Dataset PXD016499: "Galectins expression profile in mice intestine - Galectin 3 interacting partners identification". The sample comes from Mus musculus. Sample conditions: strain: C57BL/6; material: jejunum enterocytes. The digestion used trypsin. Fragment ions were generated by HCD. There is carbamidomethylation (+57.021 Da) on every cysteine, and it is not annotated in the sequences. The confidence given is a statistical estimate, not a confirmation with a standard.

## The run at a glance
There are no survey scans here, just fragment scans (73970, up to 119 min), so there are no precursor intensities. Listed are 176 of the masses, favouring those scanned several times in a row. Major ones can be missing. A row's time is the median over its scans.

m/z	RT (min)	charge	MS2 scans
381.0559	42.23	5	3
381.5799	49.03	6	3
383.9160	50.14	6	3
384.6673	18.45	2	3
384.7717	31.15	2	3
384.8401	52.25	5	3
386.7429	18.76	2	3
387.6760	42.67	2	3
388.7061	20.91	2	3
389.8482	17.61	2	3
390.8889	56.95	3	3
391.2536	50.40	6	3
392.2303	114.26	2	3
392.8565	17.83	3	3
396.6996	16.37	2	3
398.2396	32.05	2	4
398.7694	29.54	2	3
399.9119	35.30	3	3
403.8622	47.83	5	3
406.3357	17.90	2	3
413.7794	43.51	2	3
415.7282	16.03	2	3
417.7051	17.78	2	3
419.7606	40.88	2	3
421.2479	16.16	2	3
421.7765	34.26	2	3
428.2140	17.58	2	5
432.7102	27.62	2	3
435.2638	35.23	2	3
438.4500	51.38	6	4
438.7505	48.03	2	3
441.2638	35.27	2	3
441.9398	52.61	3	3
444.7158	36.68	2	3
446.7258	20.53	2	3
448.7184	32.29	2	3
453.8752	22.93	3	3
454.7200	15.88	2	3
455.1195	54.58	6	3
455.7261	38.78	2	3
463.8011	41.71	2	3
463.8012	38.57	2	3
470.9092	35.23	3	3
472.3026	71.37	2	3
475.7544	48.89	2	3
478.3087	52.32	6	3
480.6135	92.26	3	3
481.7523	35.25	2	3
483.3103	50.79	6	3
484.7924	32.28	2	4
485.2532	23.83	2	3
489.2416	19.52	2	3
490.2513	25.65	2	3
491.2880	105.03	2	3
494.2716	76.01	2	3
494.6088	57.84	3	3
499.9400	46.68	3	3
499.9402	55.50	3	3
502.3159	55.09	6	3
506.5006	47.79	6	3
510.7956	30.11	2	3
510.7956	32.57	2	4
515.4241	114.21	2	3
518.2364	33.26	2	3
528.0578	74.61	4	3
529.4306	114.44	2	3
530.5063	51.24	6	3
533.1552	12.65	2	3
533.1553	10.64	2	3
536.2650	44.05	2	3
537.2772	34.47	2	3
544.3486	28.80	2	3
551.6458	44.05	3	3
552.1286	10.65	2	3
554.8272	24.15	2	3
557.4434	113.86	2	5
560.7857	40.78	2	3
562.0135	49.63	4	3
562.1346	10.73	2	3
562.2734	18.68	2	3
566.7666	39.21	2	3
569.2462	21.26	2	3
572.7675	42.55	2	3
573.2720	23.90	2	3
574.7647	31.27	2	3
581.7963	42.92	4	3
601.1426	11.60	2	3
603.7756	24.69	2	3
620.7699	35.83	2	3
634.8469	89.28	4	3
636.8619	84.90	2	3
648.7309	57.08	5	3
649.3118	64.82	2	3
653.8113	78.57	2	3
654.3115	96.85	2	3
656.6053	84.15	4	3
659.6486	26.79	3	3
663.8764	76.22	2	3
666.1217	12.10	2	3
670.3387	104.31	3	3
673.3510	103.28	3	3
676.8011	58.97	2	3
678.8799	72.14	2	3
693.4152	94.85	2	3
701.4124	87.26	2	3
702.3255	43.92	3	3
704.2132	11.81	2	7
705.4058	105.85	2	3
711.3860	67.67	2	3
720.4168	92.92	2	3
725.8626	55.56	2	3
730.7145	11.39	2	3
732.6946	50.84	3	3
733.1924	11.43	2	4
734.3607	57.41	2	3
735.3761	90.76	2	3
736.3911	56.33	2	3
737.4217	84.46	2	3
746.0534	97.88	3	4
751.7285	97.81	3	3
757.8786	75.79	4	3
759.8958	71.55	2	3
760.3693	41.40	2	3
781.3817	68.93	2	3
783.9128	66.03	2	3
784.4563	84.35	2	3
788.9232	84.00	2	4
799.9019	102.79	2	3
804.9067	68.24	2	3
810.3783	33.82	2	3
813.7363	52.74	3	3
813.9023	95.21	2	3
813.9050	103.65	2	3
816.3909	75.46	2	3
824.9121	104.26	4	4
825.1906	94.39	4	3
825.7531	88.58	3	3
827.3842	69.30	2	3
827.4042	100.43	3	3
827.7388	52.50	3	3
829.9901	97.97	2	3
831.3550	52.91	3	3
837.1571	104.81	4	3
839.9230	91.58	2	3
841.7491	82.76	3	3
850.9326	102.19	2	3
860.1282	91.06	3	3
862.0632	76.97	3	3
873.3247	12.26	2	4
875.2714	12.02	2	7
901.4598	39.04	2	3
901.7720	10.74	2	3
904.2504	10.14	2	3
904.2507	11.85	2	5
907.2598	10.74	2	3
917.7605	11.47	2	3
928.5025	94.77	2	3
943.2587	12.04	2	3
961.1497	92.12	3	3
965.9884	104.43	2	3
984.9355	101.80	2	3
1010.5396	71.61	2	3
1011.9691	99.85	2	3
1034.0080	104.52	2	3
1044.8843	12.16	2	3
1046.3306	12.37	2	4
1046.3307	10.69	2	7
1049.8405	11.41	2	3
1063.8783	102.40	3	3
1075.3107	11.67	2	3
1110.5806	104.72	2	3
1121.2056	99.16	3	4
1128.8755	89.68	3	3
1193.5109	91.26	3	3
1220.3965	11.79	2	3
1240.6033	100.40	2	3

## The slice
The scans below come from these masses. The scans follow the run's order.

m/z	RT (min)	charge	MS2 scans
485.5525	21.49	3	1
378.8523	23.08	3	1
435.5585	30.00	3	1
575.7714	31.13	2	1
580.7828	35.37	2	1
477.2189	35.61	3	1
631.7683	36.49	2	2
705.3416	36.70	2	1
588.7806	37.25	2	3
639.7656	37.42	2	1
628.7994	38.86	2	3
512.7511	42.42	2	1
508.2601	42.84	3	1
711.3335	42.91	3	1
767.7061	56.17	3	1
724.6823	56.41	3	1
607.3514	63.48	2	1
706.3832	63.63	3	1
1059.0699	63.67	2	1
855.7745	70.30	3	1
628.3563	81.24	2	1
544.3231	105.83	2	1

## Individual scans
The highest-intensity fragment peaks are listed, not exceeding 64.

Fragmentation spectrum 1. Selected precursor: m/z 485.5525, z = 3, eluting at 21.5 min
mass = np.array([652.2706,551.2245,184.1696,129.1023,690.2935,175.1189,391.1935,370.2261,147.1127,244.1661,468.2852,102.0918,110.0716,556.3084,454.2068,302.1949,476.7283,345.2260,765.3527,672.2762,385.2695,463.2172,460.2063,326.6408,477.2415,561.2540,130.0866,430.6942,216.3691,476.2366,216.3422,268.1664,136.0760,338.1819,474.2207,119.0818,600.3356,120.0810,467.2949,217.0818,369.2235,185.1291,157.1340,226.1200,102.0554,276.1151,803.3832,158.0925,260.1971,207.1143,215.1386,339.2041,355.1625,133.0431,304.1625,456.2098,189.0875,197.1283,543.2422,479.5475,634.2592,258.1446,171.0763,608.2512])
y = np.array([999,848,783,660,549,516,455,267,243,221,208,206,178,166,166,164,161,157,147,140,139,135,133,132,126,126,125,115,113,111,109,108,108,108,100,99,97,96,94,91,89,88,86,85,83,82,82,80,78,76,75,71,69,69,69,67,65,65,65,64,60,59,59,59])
Peak identities:
  175.1189 y1
  304.1625 y2
  391.1935 y3
  551.2245 y4
  276.1151 y4++
  652.2706 y5
  326.6408 y5++
  765.3527 y6
  217.0818 b2
  460.2063 b4
  561.2540 b5
  690.2935 b6
  803.3832 b7
  158.0925 y1-NH3
  634.2592 y5-H2O
  543.2422 b5-H2O
  672.2762 b6-H2O
  189.0875 a2
  479.5475 precursor-H2O+++
  197.1283 int(IT-H2O)
  215.1386 int(IT)
  474.2207 int(KDTE)
  102.0554 immonium E
  133.0431 immonium C(cam)
Interpretation: TDKDTEITCSER [99%]

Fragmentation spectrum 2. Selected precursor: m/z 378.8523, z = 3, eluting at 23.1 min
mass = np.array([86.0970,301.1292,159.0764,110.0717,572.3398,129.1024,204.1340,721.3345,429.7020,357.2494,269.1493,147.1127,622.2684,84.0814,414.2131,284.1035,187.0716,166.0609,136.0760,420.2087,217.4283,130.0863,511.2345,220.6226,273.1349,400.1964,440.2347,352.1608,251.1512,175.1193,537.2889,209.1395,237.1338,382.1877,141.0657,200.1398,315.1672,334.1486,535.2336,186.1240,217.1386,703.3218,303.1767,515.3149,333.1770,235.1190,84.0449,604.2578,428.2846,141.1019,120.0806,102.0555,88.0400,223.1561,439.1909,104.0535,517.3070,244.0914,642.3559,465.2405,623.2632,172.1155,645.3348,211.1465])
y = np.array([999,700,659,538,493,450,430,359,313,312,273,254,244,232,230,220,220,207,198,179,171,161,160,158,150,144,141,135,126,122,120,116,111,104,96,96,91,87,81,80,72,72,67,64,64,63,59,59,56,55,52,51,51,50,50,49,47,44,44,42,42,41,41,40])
Peak identities:
  147.1127 y1
  204.1340 y2
  333.1770 y3
  420.2087 y4
  535.2336 y5
  622.2684 y6
  721.3345 y7
  429.7020 y8++
  511.2345 y9++
  414.2131 b3
  129.1024 y1-H2O
  130.0863 y1-NH3
  186.1240 y2-H2O
  315.1672 y3-H2O
  604.2578 y6-H2O
  703.3218 y7-H2O
  159.0764 int(EG-CO)
  187.0716 int(EG)
  209.1395 int(HV-CO)
  237.1338 int(HV)
  273.1349 int(YH-CO)
  301.1292 int(YH)
  400.1964 int(YHV)
  439.1909 int(HVSD)
  84.0449 immonium E-H2O
  84.0814 immonium K-NH3
  86.0970 immonium L/I
  88.0400 immonium D
  102.0555 immonium E
  110.0717 immonium H
  136.0760 immonium Y
Interpretation: LYHVSDSEGK [99%]

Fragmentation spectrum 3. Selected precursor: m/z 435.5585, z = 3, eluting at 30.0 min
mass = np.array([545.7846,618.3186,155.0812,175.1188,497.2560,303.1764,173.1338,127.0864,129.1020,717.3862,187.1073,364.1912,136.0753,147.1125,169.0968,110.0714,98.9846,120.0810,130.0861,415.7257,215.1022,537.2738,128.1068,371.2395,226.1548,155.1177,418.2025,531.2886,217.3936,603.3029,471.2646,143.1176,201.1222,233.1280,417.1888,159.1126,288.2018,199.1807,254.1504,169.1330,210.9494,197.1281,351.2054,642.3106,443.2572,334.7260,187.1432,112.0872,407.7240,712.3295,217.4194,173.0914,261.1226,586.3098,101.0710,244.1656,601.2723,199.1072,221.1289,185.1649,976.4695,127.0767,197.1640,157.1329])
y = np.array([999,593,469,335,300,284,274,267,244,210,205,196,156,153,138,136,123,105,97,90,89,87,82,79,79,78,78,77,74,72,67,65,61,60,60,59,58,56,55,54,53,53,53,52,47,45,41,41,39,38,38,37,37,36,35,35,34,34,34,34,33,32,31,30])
Peak identities:
  175.1188 y1
  288.2018 y2
  351.2054 y5++
  415.7257 y6++
  497.2560 y7++
  545.7846 y8++
  364.1912 y8+++
  603.3029 y9++
  215.1022 b2
  537.2738 y8-NH3++
  187.1073 a2
  101.0710 immonium Q
  112.0872 immonium R-NH3
  136.0753 immonium Y
Interpretation: VDPYEREQLR [99%]

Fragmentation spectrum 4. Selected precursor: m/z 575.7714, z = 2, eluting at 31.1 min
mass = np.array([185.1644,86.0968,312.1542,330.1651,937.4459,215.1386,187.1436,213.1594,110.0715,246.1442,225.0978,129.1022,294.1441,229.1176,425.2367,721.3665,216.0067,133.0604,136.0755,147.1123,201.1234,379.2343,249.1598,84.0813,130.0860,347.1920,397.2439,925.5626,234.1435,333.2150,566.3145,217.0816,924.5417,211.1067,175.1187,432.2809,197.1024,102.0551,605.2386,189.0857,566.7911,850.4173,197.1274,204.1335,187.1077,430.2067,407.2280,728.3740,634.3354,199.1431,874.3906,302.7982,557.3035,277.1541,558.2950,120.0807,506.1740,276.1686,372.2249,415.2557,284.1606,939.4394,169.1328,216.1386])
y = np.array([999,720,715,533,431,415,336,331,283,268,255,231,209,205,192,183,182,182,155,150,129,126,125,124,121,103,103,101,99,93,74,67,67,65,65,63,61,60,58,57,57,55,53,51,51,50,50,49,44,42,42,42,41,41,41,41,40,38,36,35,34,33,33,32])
Peak identities:
  147.1123 y1
  204.1335 y2
  874.3906 y8
  277.1541 b2
  430.2067 b3
  129.1022 y1-H2O
  130.0860 y1-NH3
  187.1077 y2-NH3
  605.2386 y6-NH3
  249.1598 a2
  84.0813 immonium K-NH3
  86.0968 immonium L/I
  102.0551 immonium E
  110.0715 immonium H
  136.0755 immonium Y
Interpretation: LYH[+15.9949]VSDSEGK [25%]; or another sequence or form [75%]

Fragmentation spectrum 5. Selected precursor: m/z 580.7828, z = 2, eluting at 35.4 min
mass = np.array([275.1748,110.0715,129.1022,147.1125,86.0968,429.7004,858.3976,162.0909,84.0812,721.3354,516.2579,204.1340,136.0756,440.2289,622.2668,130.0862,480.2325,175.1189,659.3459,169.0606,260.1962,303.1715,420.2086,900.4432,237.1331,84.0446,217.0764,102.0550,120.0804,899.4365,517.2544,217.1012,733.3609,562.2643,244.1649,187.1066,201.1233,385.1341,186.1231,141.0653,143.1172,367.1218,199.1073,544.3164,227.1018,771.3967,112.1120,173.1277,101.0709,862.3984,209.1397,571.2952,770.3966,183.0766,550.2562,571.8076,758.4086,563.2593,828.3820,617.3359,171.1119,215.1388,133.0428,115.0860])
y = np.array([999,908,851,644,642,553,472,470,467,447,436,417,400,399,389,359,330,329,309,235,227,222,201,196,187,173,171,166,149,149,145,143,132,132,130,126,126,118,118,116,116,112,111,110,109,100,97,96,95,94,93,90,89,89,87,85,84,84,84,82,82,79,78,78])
Against scan 2, this peptide measures about 26.02 Da heavier. Recurring here: that scan's y1, y2, y4, y6, y7 and y8++. Moved by the same mass: scan 2's b3 to 440.2289.
Peak identities:
  147.1125 y1
  204.1340 y2
  420.2086 y4
  622.2668 y6
  721.3354 y7
  858.3976 y8
  429.7004 y8++
  303.1715 b2
  440.2289 b3
  828.3820 b7
  129.1022 y1-H2O
  130.0862 y1-NH3
  186.1231 y2-H2O
  187.1066 y2-NH3
  112.1120 a1
  275.1748 a2
  209.1397 int(HV-CO)
  237.1331 int(HV)
  84.0446 immonium E-H2O
  84.0812 immonium K-NH3
  86.0968 immonium L/I
  102.0550 immonium E
  110.0715 immonium H
  136.0756 immonium Y
Interpretation: [+26.0157]-LYHVSDSEGK [90%]

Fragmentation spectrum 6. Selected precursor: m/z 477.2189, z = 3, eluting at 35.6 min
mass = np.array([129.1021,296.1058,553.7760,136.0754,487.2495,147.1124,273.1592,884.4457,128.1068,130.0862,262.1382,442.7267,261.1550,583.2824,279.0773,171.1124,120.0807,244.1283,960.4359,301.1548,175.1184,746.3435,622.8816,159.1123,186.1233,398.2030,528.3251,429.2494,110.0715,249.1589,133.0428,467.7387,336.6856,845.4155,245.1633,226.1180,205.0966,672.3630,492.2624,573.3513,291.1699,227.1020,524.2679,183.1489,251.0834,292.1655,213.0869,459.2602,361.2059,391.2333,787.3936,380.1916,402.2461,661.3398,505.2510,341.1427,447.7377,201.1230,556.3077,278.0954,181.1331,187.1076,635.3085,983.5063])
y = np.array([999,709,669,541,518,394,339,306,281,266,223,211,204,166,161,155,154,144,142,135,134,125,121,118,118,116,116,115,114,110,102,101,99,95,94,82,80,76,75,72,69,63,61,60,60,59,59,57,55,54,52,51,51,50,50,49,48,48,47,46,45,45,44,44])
Peak identities:
  147.1124 y1
  262.1382 y2
  361.2059 y3
  524.2679 y4
  447.7377 y7++
  505.2510 y8++
  553.7760 y9++
  635.3085 y10++
  129.1021 y1-H2O
  130.0862 y1-NH3
  244.1283 y2-H2O
  133.0428 a1
  296.1058 a2
  583.2824 int(PDRVD)
  746.3435 int(PDRVDY)
  136.0754 immonium Y
Interpretation: CYPDRVDYVDK [99%]

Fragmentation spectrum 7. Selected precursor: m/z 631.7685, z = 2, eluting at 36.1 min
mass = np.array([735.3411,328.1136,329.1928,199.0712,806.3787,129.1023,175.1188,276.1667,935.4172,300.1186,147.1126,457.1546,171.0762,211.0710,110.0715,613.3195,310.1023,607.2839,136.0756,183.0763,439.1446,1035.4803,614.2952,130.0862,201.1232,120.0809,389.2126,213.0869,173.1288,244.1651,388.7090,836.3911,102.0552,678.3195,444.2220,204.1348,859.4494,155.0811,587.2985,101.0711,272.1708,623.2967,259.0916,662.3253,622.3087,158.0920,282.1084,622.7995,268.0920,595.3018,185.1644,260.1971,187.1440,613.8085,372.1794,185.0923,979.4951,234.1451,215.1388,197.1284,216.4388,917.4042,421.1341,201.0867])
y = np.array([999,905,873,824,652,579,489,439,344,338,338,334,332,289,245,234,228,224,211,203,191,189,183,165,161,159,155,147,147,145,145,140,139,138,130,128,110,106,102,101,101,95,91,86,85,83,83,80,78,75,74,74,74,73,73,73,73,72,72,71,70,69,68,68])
Peak identities:
  175.1188 y1
  272.1708 y2
  329.1928 y3
  444.2220 y4
  607.2839 y5
  678.3195 y6
  735.3411 y7
  806.3787 y8
  935.4172 y9
  199.0712 b2
  328.1136 b3
  457.1546 b4
  158.0920 y1-NH3
  917.4042 y9-H2O
  310.1023 b3-H2O
  439.1446 b4-H2O
  171.0762 a2
  300.1186 a3
  155.0811 int(GP)
  183.0763 int(EA-H2O)
  201.0867 int(EA)
  259.0916 int(EE)
  102.0552 immonium E
  136.0756 immonium Y
Interpretation: [+26.0157]-DGEEAGAYDGPR [85%]; or another sequence or form [15%]

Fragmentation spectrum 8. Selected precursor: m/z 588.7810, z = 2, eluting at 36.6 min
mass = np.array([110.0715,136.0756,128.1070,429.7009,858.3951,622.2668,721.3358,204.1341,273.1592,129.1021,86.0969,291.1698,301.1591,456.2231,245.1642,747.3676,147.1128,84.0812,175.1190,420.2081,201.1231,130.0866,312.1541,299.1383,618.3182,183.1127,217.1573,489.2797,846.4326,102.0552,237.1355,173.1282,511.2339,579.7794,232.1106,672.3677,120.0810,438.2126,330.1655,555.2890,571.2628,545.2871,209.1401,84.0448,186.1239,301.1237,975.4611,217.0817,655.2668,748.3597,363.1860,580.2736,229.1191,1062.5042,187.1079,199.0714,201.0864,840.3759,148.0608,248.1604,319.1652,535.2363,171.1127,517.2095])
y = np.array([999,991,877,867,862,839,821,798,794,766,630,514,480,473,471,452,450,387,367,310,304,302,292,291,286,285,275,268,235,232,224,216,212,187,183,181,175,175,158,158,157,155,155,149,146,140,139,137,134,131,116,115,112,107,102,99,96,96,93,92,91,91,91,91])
Against scan 2, this peptide measures about 42.01 Da heavier. Recurring here: scan 2's y1, y2, y4, y5, y6, y7, y8++ and y9++. Shifted by that mass: scan 2's b3 to 456.2231.
Peak identities:
  147.1128 y1
  204.1341 y2
  420.2081 y4
  535.2363 y5
  622.2668 y6
  721.3358 y7
  858.3951 y8
  429.7009 y8++
  511.2339 y9++
  319.1652 b2
  456.2231 b3
  555.2890 b4
  129.1021 y1-H2O
  130.0866 y1-NH3
  186.1239 y2-H2O
  187.1079 y2-NH3
  840.3759 y8-H2O
  438.2126 b3-H2O
  128.1070 a1
  291.1698 a2
  579.7794 precursor-H2O++
  199.0714 int(SE-H2O)
  209.1401 int(HV-CO)
  217.0817 int(SE)
  237.1355 int(HV)
  84.0448 immonium E-H2O
  84.0812 immonium K-NH3
  86.0969 immonium L/I
  102.0552 immonium E
  110.0715 immonium H
  136.0756 immonium Y
Interpretation: [+42.0106]-LYHVSDSEGK [85%]; or another sequence or form [15%]

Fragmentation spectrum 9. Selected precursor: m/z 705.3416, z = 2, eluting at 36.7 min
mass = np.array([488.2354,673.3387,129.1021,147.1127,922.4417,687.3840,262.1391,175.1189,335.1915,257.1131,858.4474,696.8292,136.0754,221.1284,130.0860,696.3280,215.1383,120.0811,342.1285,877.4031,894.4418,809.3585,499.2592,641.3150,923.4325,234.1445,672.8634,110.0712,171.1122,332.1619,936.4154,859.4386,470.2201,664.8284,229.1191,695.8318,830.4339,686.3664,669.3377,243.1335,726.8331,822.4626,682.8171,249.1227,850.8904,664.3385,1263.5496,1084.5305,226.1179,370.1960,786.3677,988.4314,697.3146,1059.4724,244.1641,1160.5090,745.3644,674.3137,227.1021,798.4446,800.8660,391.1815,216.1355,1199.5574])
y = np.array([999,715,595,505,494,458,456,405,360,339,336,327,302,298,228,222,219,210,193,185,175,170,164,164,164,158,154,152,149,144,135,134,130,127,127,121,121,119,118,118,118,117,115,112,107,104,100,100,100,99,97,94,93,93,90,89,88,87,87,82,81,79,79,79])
Peak identities:
  147.1127 y1
  262.1391 y2
  391.1815 y3
  488.2354 y4
  641.3150 y10++
  499.2592 b4
  809.3585 b6
  922.4417 b7
  129.1021 y1-H2O
  130.0860 y1-NH3
  470.2201 y4-H2O
  745.3644 b6-CH4SO
  858.4474 b7-CH4SO
  894.4418 a7
  673.3387 precursor-CH4SO++
  696.3280 precursor-H2O++
  696.8292 precursor-NH3++
  342.1285 int(PED)
  136.0754 immonium Y
Interpretation: QRVDM[+15.9949]YLPEDK [99%]

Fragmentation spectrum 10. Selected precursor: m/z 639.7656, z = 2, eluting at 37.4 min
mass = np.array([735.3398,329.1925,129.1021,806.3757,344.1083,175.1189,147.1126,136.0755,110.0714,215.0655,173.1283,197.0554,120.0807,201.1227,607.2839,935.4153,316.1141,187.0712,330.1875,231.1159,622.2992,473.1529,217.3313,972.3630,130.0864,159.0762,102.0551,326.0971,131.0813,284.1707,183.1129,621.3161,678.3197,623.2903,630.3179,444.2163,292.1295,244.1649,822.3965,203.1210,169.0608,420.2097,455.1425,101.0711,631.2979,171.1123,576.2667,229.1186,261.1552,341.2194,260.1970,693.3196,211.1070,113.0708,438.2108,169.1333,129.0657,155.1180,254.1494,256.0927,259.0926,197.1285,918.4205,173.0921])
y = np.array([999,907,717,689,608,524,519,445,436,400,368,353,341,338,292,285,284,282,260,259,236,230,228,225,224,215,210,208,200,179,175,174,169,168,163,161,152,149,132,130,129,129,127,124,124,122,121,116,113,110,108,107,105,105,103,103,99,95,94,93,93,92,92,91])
Against scan 7, this peptide measures about 15.99 Da heavier. Shared peaks include that scan's y1, y3, y4, y5, y6, y7, y8 and y9. Shifted by that mass: scan 7's b2 to 215.0655, b3 to 344.1083, b4 to 473.1529.
Peak identities:
  175.1189 y1
  329.1925 y3
  444.2163 y4
  607.2839 y5
  678.3197 y6
  735.3398 y7
  806.3757 y8
  935.4153 y9
  215.0655 b2
  344.1083 b3
  473.1529 b4
  197.0554 b2-H2O
  326.0971 b3-H2O
  455.1425 b4-H2O
  187.0712 a2
  316.1141 a3
  101.0711 int(AG-CO)
  129.0657 int(AG)
  259.0926 int(EE)
  292.1295 int(GAY)
  102.0551 immonium E
  136.0755 immonium Y
Interpretation: [+42.0106]-DGEEAGAYDGPR [65%]; or another sequence or form [35%]

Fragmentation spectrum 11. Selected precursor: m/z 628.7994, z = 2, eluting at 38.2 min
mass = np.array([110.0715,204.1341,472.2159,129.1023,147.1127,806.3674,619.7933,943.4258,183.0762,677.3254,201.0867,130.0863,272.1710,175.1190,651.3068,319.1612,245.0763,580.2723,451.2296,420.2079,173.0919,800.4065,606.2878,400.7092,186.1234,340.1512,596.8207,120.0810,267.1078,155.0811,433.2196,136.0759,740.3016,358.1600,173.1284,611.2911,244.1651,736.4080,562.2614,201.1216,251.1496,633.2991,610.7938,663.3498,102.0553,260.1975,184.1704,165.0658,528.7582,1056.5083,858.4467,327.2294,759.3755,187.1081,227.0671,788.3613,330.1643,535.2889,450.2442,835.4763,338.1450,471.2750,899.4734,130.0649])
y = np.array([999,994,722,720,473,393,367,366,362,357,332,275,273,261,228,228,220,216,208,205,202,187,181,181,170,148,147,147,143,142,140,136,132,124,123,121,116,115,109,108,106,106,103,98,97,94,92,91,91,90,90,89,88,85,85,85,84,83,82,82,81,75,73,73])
Peak identities:
  147.1127 y1
  260.1975 y2
  677.3254 y5
  251.1496 b2
  580.2723 b5
  129.1023 y1-H2O
  130.0863 y1-NH3
  330.1643 y5-H2O++
  562.2614 b5-H2O
  619.7933 precursor-H2O++
  102.0553 immonium E
  110.0715 immonium H
Interpretation: HLEEAQECLK [25%]; or HLEAEQECLK [10%]; or another sequence or form [65%]

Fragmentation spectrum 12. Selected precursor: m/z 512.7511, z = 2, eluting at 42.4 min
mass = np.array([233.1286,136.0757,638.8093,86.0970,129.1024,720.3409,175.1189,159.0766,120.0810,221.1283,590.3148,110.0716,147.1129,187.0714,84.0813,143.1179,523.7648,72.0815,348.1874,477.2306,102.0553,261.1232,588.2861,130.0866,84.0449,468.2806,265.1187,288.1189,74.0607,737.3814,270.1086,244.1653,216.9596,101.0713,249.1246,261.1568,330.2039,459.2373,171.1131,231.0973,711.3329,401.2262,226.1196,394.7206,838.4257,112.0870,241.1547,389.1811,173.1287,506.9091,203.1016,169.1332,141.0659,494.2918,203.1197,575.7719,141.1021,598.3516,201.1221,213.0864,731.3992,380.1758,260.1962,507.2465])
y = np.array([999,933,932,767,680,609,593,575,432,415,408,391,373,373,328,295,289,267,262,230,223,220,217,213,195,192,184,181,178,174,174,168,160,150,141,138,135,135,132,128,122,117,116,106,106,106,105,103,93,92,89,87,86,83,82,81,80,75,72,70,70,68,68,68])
Peak identities:
  147.1129 y1
  261.1568 y2
  348.1874 y3
  477.2306 y4
  590.3148 y5
  737.3814 y6
  838.4257 y7
  187.0714 b2
  288.1189 b3
  129.1024 y1-H2O
  130.0866 y1-NH3
  270.1086 b3-H2O
  159.0766 a2
  74.0607 immonium T
  84.0449 immonium E-H2O
  84.0813 immonium K-NH3
  86.0970 immonium L/I
  102.0553 immonium E
  120.0810 immonium F
Interpretation: DATFLESNK [99%]

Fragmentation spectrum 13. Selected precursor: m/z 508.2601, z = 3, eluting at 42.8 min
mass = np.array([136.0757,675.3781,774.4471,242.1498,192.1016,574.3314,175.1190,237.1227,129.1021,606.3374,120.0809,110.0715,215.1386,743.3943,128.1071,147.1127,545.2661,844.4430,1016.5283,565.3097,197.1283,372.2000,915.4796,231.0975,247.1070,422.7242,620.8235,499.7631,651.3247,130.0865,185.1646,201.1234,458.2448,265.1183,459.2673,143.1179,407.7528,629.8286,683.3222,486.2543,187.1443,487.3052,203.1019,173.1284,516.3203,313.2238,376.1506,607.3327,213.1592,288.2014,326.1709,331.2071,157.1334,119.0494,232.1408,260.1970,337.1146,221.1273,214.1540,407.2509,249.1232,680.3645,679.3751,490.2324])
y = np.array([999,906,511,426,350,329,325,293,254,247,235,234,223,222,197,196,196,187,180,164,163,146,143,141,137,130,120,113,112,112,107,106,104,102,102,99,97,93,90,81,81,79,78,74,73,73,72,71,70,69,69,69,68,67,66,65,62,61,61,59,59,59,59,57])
Peak identities:
  175.1190 y1
  331.2071 y3
  459.2673 y4
  606.3374 y5
  743.3943 y6
  372.2000 y6++
  844.4430 y7
  422.7242 y7++
  915.4796 y8
  458.2448 y8++
  1016.5283 y9
  565.3097 y10++
  629.8286 y11++
  265.1183 b2
  499.7631 y9-H2O++
  620.8235 y11-H2O++
  247.1070 b2-H2O
  376.1506 b3-H2O
  237.1227 a2
  187.1443 int(IT-CO)
  197.1283 int(IT-H2O)
  203.1019 int(TE-CO)
  215.1386 int(IT)
  231.0975 int(TE)
  110.0715 immonium H
  120.0809 immonium F
  136.0757 immonium Y
Interpretation: YTEITATHFQGVR [99%]
Further peaks fit a co-eluting peptide: AGIVTSLQAR, charge 2, m/z 508.30; its peaks: b3 242.1498, y5 574.3314, y6 675.3781, y7 774.4471

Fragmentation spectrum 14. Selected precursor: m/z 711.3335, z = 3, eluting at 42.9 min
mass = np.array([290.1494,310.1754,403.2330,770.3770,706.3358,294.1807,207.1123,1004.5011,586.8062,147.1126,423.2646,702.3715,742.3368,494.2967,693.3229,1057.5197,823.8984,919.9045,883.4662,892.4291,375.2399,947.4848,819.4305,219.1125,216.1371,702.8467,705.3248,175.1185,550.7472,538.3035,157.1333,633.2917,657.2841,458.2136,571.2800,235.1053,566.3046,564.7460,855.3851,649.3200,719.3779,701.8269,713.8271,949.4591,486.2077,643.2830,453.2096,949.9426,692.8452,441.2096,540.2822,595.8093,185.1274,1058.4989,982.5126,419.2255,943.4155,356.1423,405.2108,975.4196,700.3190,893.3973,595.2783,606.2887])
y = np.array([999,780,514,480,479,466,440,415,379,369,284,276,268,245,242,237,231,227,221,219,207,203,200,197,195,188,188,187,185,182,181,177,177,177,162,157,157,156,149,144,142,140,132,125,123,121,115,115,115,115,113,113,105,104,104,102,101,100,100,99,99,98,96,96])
Peak identities:
  147.1126 y1
  294.1807 y2
  649.3200 y5
  706.3358 y6
  819.4305 y7
  947.4848 y9
  1004.5011 y10
  571.2800 y11++
  692.8452 y13++
  823.8984 y15++
  892.4291 y16++
  235.1053 b2
  486.2077 b4
  564.7460 b9++
  657.2841 b12++
  713.8271 b13++
  742.3368 b14++
  855.3851 b16++
  919.9045 b17++
  405.2108 y3-H2O
  207.1123 a2
  458.2136 a4
  705.3248 precursor-H2O+++
  356.1423 int(PEE)
Interpretation: SFNHFDKDHGGALGPEEFK [99%]

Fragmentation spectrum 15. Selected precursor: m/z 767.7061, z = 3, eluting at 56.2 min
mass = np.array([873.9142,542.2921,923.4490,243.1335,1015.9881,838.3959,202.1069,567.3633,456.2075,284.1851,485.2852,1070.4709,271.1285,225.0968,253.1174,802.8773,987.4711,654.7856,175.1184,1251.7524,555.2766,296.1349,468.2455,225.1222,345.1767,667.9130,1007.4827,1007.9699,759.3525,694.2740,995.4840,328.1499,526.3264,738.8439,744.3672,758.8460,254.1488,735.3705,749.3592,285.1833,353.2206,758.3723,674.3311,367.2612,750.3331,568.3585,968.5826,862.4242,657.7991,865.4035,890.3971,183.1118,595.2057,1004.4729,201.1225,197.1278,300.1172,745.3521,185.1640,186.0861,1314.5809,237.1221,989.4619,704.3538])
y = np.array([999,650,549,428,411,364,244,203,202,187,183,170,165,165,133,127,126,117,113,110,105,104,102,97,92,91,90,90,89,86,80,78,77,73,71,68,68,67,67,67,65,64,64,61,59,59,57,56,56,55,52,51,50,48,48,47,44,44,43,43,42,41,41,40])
Peak identities:
  175.1184 y1
  862.4242 y8
  674.3311 y12++
  738.8439 y13++
  802.8773 y14++
  838.3959 y15++
  873.9142 y16++
  923.4490 y17++
  987.4711 y18++
  1015.9881 y19++
  271.1285 b2
  328.1499 b3
  456.2075 b4
  555.2766 b5
  865.4035 y16-NH3++
  253.1174 b2-H2O
  1007.4827 b10-H2O
  243.1335 a2
  183.1118 int(TV-H2O)
  186.0861 int(GQ)
  201.1225 int(TV)
Interpretation: [+42.0106]-DLGQVAAQEAEREGATEETVR [35%]; or another sequence or form [65%]

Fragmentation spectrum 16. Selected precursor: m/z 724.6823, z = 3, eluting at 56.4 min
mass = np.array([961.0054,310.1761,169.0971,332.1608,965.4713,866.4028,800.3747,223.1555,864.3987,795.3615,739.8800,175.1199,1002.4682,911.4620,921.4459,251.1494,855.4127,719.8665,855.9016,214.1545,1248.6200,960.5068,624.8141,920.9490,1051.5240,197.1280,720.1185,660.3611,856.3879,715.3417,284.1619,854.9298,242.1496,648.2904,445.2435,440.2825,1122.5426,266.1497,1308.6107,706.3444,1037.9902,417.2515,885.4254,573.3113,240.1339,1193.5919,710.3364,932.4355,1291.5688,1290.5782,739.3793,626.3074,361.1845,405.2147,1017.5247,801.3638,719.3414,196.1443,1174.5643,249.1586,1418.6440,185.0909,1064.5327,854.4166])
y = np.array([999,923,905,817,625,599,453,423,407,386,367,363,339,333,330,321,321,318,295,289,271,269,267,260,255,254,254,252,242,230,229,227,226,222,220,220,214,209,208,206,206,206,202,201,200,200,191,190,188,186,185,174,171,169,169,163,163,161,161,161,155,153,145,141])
Peak identities:
  310.1761 y2
  710.3364 y5
  1051.5240 y8
  1122.5426 y9
  1193.5919 y10
  1308.6107 y11
  800.3747 y13++
  864.3987 y14++
  920.9490 y15++
  1002.4682 y16++
  1037.9902 y17++
  169.0971 b2
  332.1608 b3
  445.2435 b4
  573.3113 b5
  1291.5688 y11-NH3
  1418.6440 y12-H2O
  855.4127 y14-H2O++
  855.9016 y14-NH3++
  719.3414 b6-NH3
  417.2515 a4
  405.2147 int(YLQ)
  921.4459 y15++ M+1
Interpretation: PAYLQYQDAANNLREDYK [99%]

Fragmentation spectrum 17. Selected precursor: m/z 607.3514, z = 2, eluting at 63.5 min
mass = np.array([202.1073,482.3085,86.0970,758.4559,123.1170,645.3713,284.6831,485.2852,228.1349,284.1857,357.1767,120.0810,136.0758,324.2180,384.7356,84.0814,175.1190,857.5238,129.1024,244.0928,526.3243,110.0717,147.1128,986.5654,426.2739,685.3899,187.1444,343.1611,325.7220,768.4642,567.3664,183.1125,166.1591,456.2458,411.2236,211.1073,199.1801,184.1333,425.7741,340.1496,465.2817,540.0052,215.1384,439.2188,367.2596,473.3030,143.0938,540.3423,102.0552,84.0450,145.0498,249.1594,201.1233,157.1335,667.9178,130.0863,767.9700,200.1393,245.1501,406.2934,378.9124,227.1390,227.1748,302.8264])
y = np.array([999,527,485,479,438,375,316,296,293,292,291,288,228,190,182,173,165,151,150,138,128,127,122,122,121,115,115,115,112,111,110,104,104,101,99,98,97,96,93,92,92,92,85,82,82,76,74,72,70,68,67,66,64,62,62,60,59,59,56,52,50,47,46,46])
Peak identities:
  175.1190 y1
  482.3085 y4
  645.3713 y5
  758.4559 y6
  857.5238 y7
  986.5654 y8
  228.1349 b2
  357.1767 b3
  456.2458 b4
  465.2817 y4-NH3
  211.1073 b2-NH3
  340.1496 b3-NH3
  439.2188 b4-NH3
  200.1393 a2
  343.1611 int(NEV)
  84.0450 immonium E-H2O
  86.0970 immonium L/I
  102.0552 immonium E
  136.0758 immonium Y
Interpretation: LNEVLYPPLR [99%]

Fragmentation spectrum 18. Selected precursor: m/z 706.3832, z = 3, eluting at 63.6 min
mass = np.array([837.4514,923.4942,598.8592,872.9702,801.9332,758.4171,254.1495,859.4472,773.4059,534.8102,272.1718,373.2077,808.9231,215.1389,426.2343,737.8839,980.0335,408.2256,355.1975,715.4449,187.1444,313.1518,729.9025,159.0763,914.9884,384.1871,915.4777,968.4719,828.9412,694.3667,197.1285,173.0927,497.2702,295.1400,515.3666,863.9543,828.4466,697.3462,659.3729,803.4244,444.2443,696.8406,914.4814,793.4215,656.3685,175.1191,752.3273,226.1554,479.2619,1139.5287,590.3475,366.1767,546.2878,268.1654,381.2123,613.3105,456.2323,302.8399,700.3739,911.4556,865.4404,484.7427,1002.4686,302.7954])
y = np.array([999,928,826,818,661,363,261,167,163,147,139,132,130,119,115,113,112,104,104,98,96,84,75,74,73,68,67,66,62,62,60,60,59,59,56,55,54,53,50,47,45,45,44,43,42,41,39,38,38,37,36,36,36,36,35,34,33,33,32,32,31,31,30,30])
Peak identities:
  515.3666 y4
  715.4449 y6
  598.8592 y10++
  656.3685 y11++
  729.9025 y12++
  758.4171 y13++
  801.9332 y14++
  837.4514 y15++
  872.9702 y16++
  923.4942 y17++
  980.0335 y18++
  159.0763 b2
  373.2077 b4
  444.2443 b5
  590.3475 y10-NH3++
  793.4215 y14-NH3++
  828.4466 y15-H2O++
  828.9412 y15-NH3++
  914.4814 y17-H2O++
  914.9884 y17-NH3++
  254.1495 b3-H2O
  355.1975 b4-H2O
  426.2343 b5-H2O
  497.2702 b6-H2O
  700.3739 precursor-H2O+++
  173.0927 int(TA)
  187.1444 int(TI-CO)
  197.1285 int(TI-H2O)
  215.1389 int(TI)
Interpretation: GTITAASGFDPLRDAEVLRK [99%]

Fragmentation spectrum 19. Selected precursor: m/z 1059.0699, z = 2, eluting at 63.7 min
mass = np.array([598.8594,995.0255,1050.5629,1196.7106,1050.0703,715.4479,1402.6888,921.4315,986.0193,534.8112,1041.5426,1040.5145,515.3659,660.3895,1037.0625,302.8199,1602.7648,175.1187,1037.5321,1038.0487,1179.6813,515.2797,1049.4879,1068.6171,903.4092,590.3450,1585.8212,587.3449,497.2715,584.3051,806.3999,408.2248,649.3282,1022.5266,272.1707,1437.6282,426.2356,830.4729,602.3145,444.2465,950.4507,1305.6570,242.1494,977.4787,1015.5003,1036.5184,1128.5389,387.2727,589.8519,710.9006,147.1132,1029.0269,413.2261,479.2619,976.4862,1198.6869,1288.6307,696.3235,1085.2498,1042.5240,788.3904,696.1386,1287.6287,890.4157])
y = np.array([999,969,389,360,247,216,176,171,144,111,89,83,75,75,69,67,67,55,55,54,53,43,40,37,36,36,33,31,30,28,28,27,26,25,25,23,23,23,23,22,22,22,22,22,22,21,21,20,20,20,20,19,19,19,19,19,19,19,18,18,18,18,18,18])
The same neutral mass as scan 18, at another charge and at about the same time. Recurring here: that scan's b5, y4, y6 and y10++.
Peak identities:
  147.1132 y1
  515.3659 y4
  715.4479 y6
  830.4729 y7
  1196.7106 y10
  598.8594 y10++
  444.2465 b5
  515.2797 b6
  602.3145 b7
  806.3999 b9
  921.4315 b10
  1402.6888 b14
  1602.7648 b16
  986.0193 b19++
  1179.6813 y10-NH3
  589.8519 y10-H2O++
  590.3450 y10-NH3++
  1585.8212 y14-NH3
  426.2356 b5-H2O
  497.2715 b6-H2O
  584.3051 b7-H2O
  788.3904 b9-H2O
  1050.0703 precursor-H2O++
  1050.5629 precursor-NH3++
Interpretation: GTITAASGFDPLRDAEVLRK [90%]

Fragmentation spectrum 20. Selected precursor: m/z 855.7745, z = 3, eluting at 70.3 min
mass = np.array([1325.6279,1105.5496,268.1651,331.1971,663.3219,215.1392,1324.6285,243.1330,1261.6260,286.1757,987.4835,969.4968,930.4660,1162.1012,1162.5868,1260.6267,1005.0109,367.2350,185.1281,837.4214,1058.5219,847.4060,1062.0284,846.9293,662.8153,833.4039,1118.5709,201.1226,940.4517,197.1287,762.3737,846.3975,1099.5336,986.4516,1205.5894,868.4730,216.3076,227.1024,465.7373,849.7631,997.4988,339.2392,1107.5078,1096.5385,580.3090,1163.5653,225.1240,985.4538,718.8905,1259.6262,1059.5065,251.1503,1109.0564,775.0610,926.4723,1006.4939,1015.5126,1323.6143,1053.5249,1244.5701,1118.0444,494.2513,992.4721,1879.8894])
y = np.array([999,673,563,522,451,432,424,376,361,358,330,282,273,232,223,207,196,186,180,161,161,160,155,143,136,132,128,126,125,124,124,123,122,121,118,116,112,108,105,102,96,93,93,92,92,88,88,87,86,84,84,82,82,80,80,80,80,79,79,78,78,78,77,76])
Peak identities:
  331.1971 y3
  718.8905 y12++
  868.4730 y15++
  969.4968 y17++
  1005.0109 y18++
  1062.0284 y19++
  1105.5496 y20++
  1162.1012 y21++
  775.0610 y21+++
  243.1330 b2
  1118.0444 b20++
  1053.5249 y19-NH3++
  1096.5385 y20-H2O++
  225.1240 b2-H2O
  997.4988 b10-NH3
  1109.0564 b20-H2O++
  215.1392 a2
  849.7631 precursor-H2O+++
Interpretation: ELISNASDALDKIRYESLTDPSK [90%]

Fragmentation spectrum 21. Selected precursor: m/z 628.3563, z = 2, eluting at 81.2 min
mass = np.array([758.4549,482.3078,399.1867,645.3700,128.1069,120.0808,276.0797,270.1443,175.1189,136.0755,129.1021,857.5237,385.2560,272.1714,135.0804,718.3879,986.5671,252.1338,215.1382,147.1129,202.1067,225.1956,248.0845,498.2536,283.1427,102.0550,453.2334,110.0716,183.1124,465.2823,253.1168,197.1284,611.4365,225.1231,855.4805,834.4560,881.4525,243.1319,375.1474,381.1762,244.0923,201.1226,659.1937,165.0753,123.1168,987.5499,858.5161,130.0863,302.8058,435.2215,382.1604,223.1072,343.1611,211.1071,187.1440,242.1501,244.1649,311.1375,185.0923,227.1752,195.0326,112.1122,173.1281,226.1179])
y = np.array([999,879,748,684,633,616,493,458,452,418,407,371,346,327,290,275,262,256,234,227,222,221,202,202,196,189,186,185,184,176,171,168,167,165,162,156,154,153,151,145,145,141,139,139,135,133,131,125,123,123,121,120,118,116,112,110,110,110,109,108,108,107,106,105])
Against scan 17, this peptide measures about 42.01 Da heavier. Shared peaks include that scan's y1, y4, y5, y6, y7 and y8. Moved by the same mass: scan 17's b2 to 270.1443, b3 to 399.1867, b4 to 498.2536.
Peak identities:
  175.1189 y1
  385.2560 y3
  482.3078 y4
  645.3700 y5
  758.4549 y6
  857.5237 y7
  986.5671 y8
  270.1443 b2
  399.1867 b3
  498.2536 b4
  465.2823 y4-NH3
  252.1338 b2-H2O
  253.1168 b2-NH3
  381.1762 b3-H2O
  382.1604 b3-NH3
  128.1069 a1
  242.1501 a2
  244.0923 int(NE)
  343.1611 int(NEV)
  102.0550 immonium E
  136.0755 immonium Y
Interpretation: [+42.0106]-LNEVLYPPLR [70%]; or another sequence or form [30%]

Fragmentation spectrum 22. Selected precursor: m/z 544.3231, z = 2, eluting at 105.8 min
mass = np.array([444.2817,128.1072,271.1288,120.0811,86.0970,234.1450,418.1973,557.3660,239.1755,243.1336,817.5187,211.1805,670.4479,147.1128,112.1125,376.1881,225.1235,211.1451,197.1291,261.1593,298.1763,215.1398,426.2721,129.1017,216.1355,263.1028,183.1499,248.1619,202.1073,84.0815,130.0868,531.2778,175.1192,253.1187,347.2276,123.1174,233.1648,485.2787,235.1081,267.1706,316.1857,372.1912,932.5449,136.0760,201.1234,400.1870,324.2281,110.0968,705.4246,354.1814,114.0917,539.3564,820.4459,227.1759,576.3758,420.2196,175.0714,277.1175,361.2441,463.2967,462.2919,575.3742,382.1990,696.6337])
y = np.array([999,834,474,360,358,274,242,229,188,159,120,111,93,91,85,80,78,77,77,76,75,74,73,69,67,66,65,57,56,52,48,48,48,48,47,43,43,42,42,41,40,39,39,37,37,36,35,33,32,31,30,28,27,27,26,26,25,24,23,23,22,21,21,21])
Peak identities:
  147.1128 y1
  234.1450 y2
  347.2276 y3
  444.2817 y4
  557.3660 y5
  670.4479 y6
  817.5187 y7
  932.5449 y8
  271.1288 b2
  418.1973 b3
  531.2778 b4
  129.1017 y1-H2O
  130.0868 y1-NH3
  216.1355 y2-H2O
  426.2721 y4-H2O
  539.3564 y5-H2O
  253.1187 b2-H2O
  400.1870 b3-H2O
  128.1072 a1
  243.1336 a2
  183.1499 int(IP-CO)
  201.1234 int(LS)
  211.1451 int(IP)
  227.1759 int(LI)
  233.1648 int(FL-CO)
  235.1081 int(DF-CO)
  261.1593 int(FL)
  263.1028 int(DF)
  298.1763 int(PLS)
  324.2281 int(LIP)
  376.1881 int(DFL)
  84.0815 immonium K-NH3
  86.0970 immonium L/I
  120.0811 immonium F
Interpretation: [+42.0106]-LDFLIPLSK [85%]; or another sequence or form [15%]

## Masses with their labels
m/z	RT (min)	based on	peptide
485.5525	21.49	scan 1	TDKDTEITCSER
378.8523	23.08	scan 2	LYHVSDSEGK
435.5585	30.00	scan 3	VDPYEREQLR
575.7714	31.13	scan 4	LYH[+15.9949]VSDSEGK (only a guess)
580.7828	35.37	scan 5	[+26.0157]-LYHVSDSEGK
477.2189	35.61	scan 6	CYPDRVDYVDK
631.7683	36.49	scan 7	[+26.0157]-DGEEAGAYDGPR
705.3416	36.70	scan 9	QRVDM[+15.9949]YLPEDK
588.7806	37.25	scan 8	[+42.0106]-LYHVSDSEGK
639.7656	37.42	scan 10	[+42.0106]-DGEEAGAYDGPR (uncertain)
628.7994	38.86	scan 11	HLEEAQECLK (only a guess)
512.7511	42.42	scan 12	DATFLESNK
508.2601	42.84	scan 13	YTEITATHFQGVR
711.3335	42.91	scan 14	SFNHFDKDHGGALGPEEFK
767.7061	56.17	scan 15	[+42.0106]-DLGQVAAQEAEREGATEETVR (only a guess)
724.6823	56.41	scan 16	PAYLQYQDAANNLREDYK
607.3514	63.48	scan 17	LNEVLYPPLR
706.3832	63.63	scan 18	GTITAASGFDPLRDAEVLRK
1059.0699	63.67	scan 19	GTITAASGFDPLRDAEVLRK
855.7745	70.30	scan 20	ELISNASDALDKIRYESLTDPSK
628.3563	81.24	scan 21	[+42.0106]-LNEVLYPPLR (uncertain)
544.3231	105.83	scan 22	[+42.0106]-LDFLIPLSK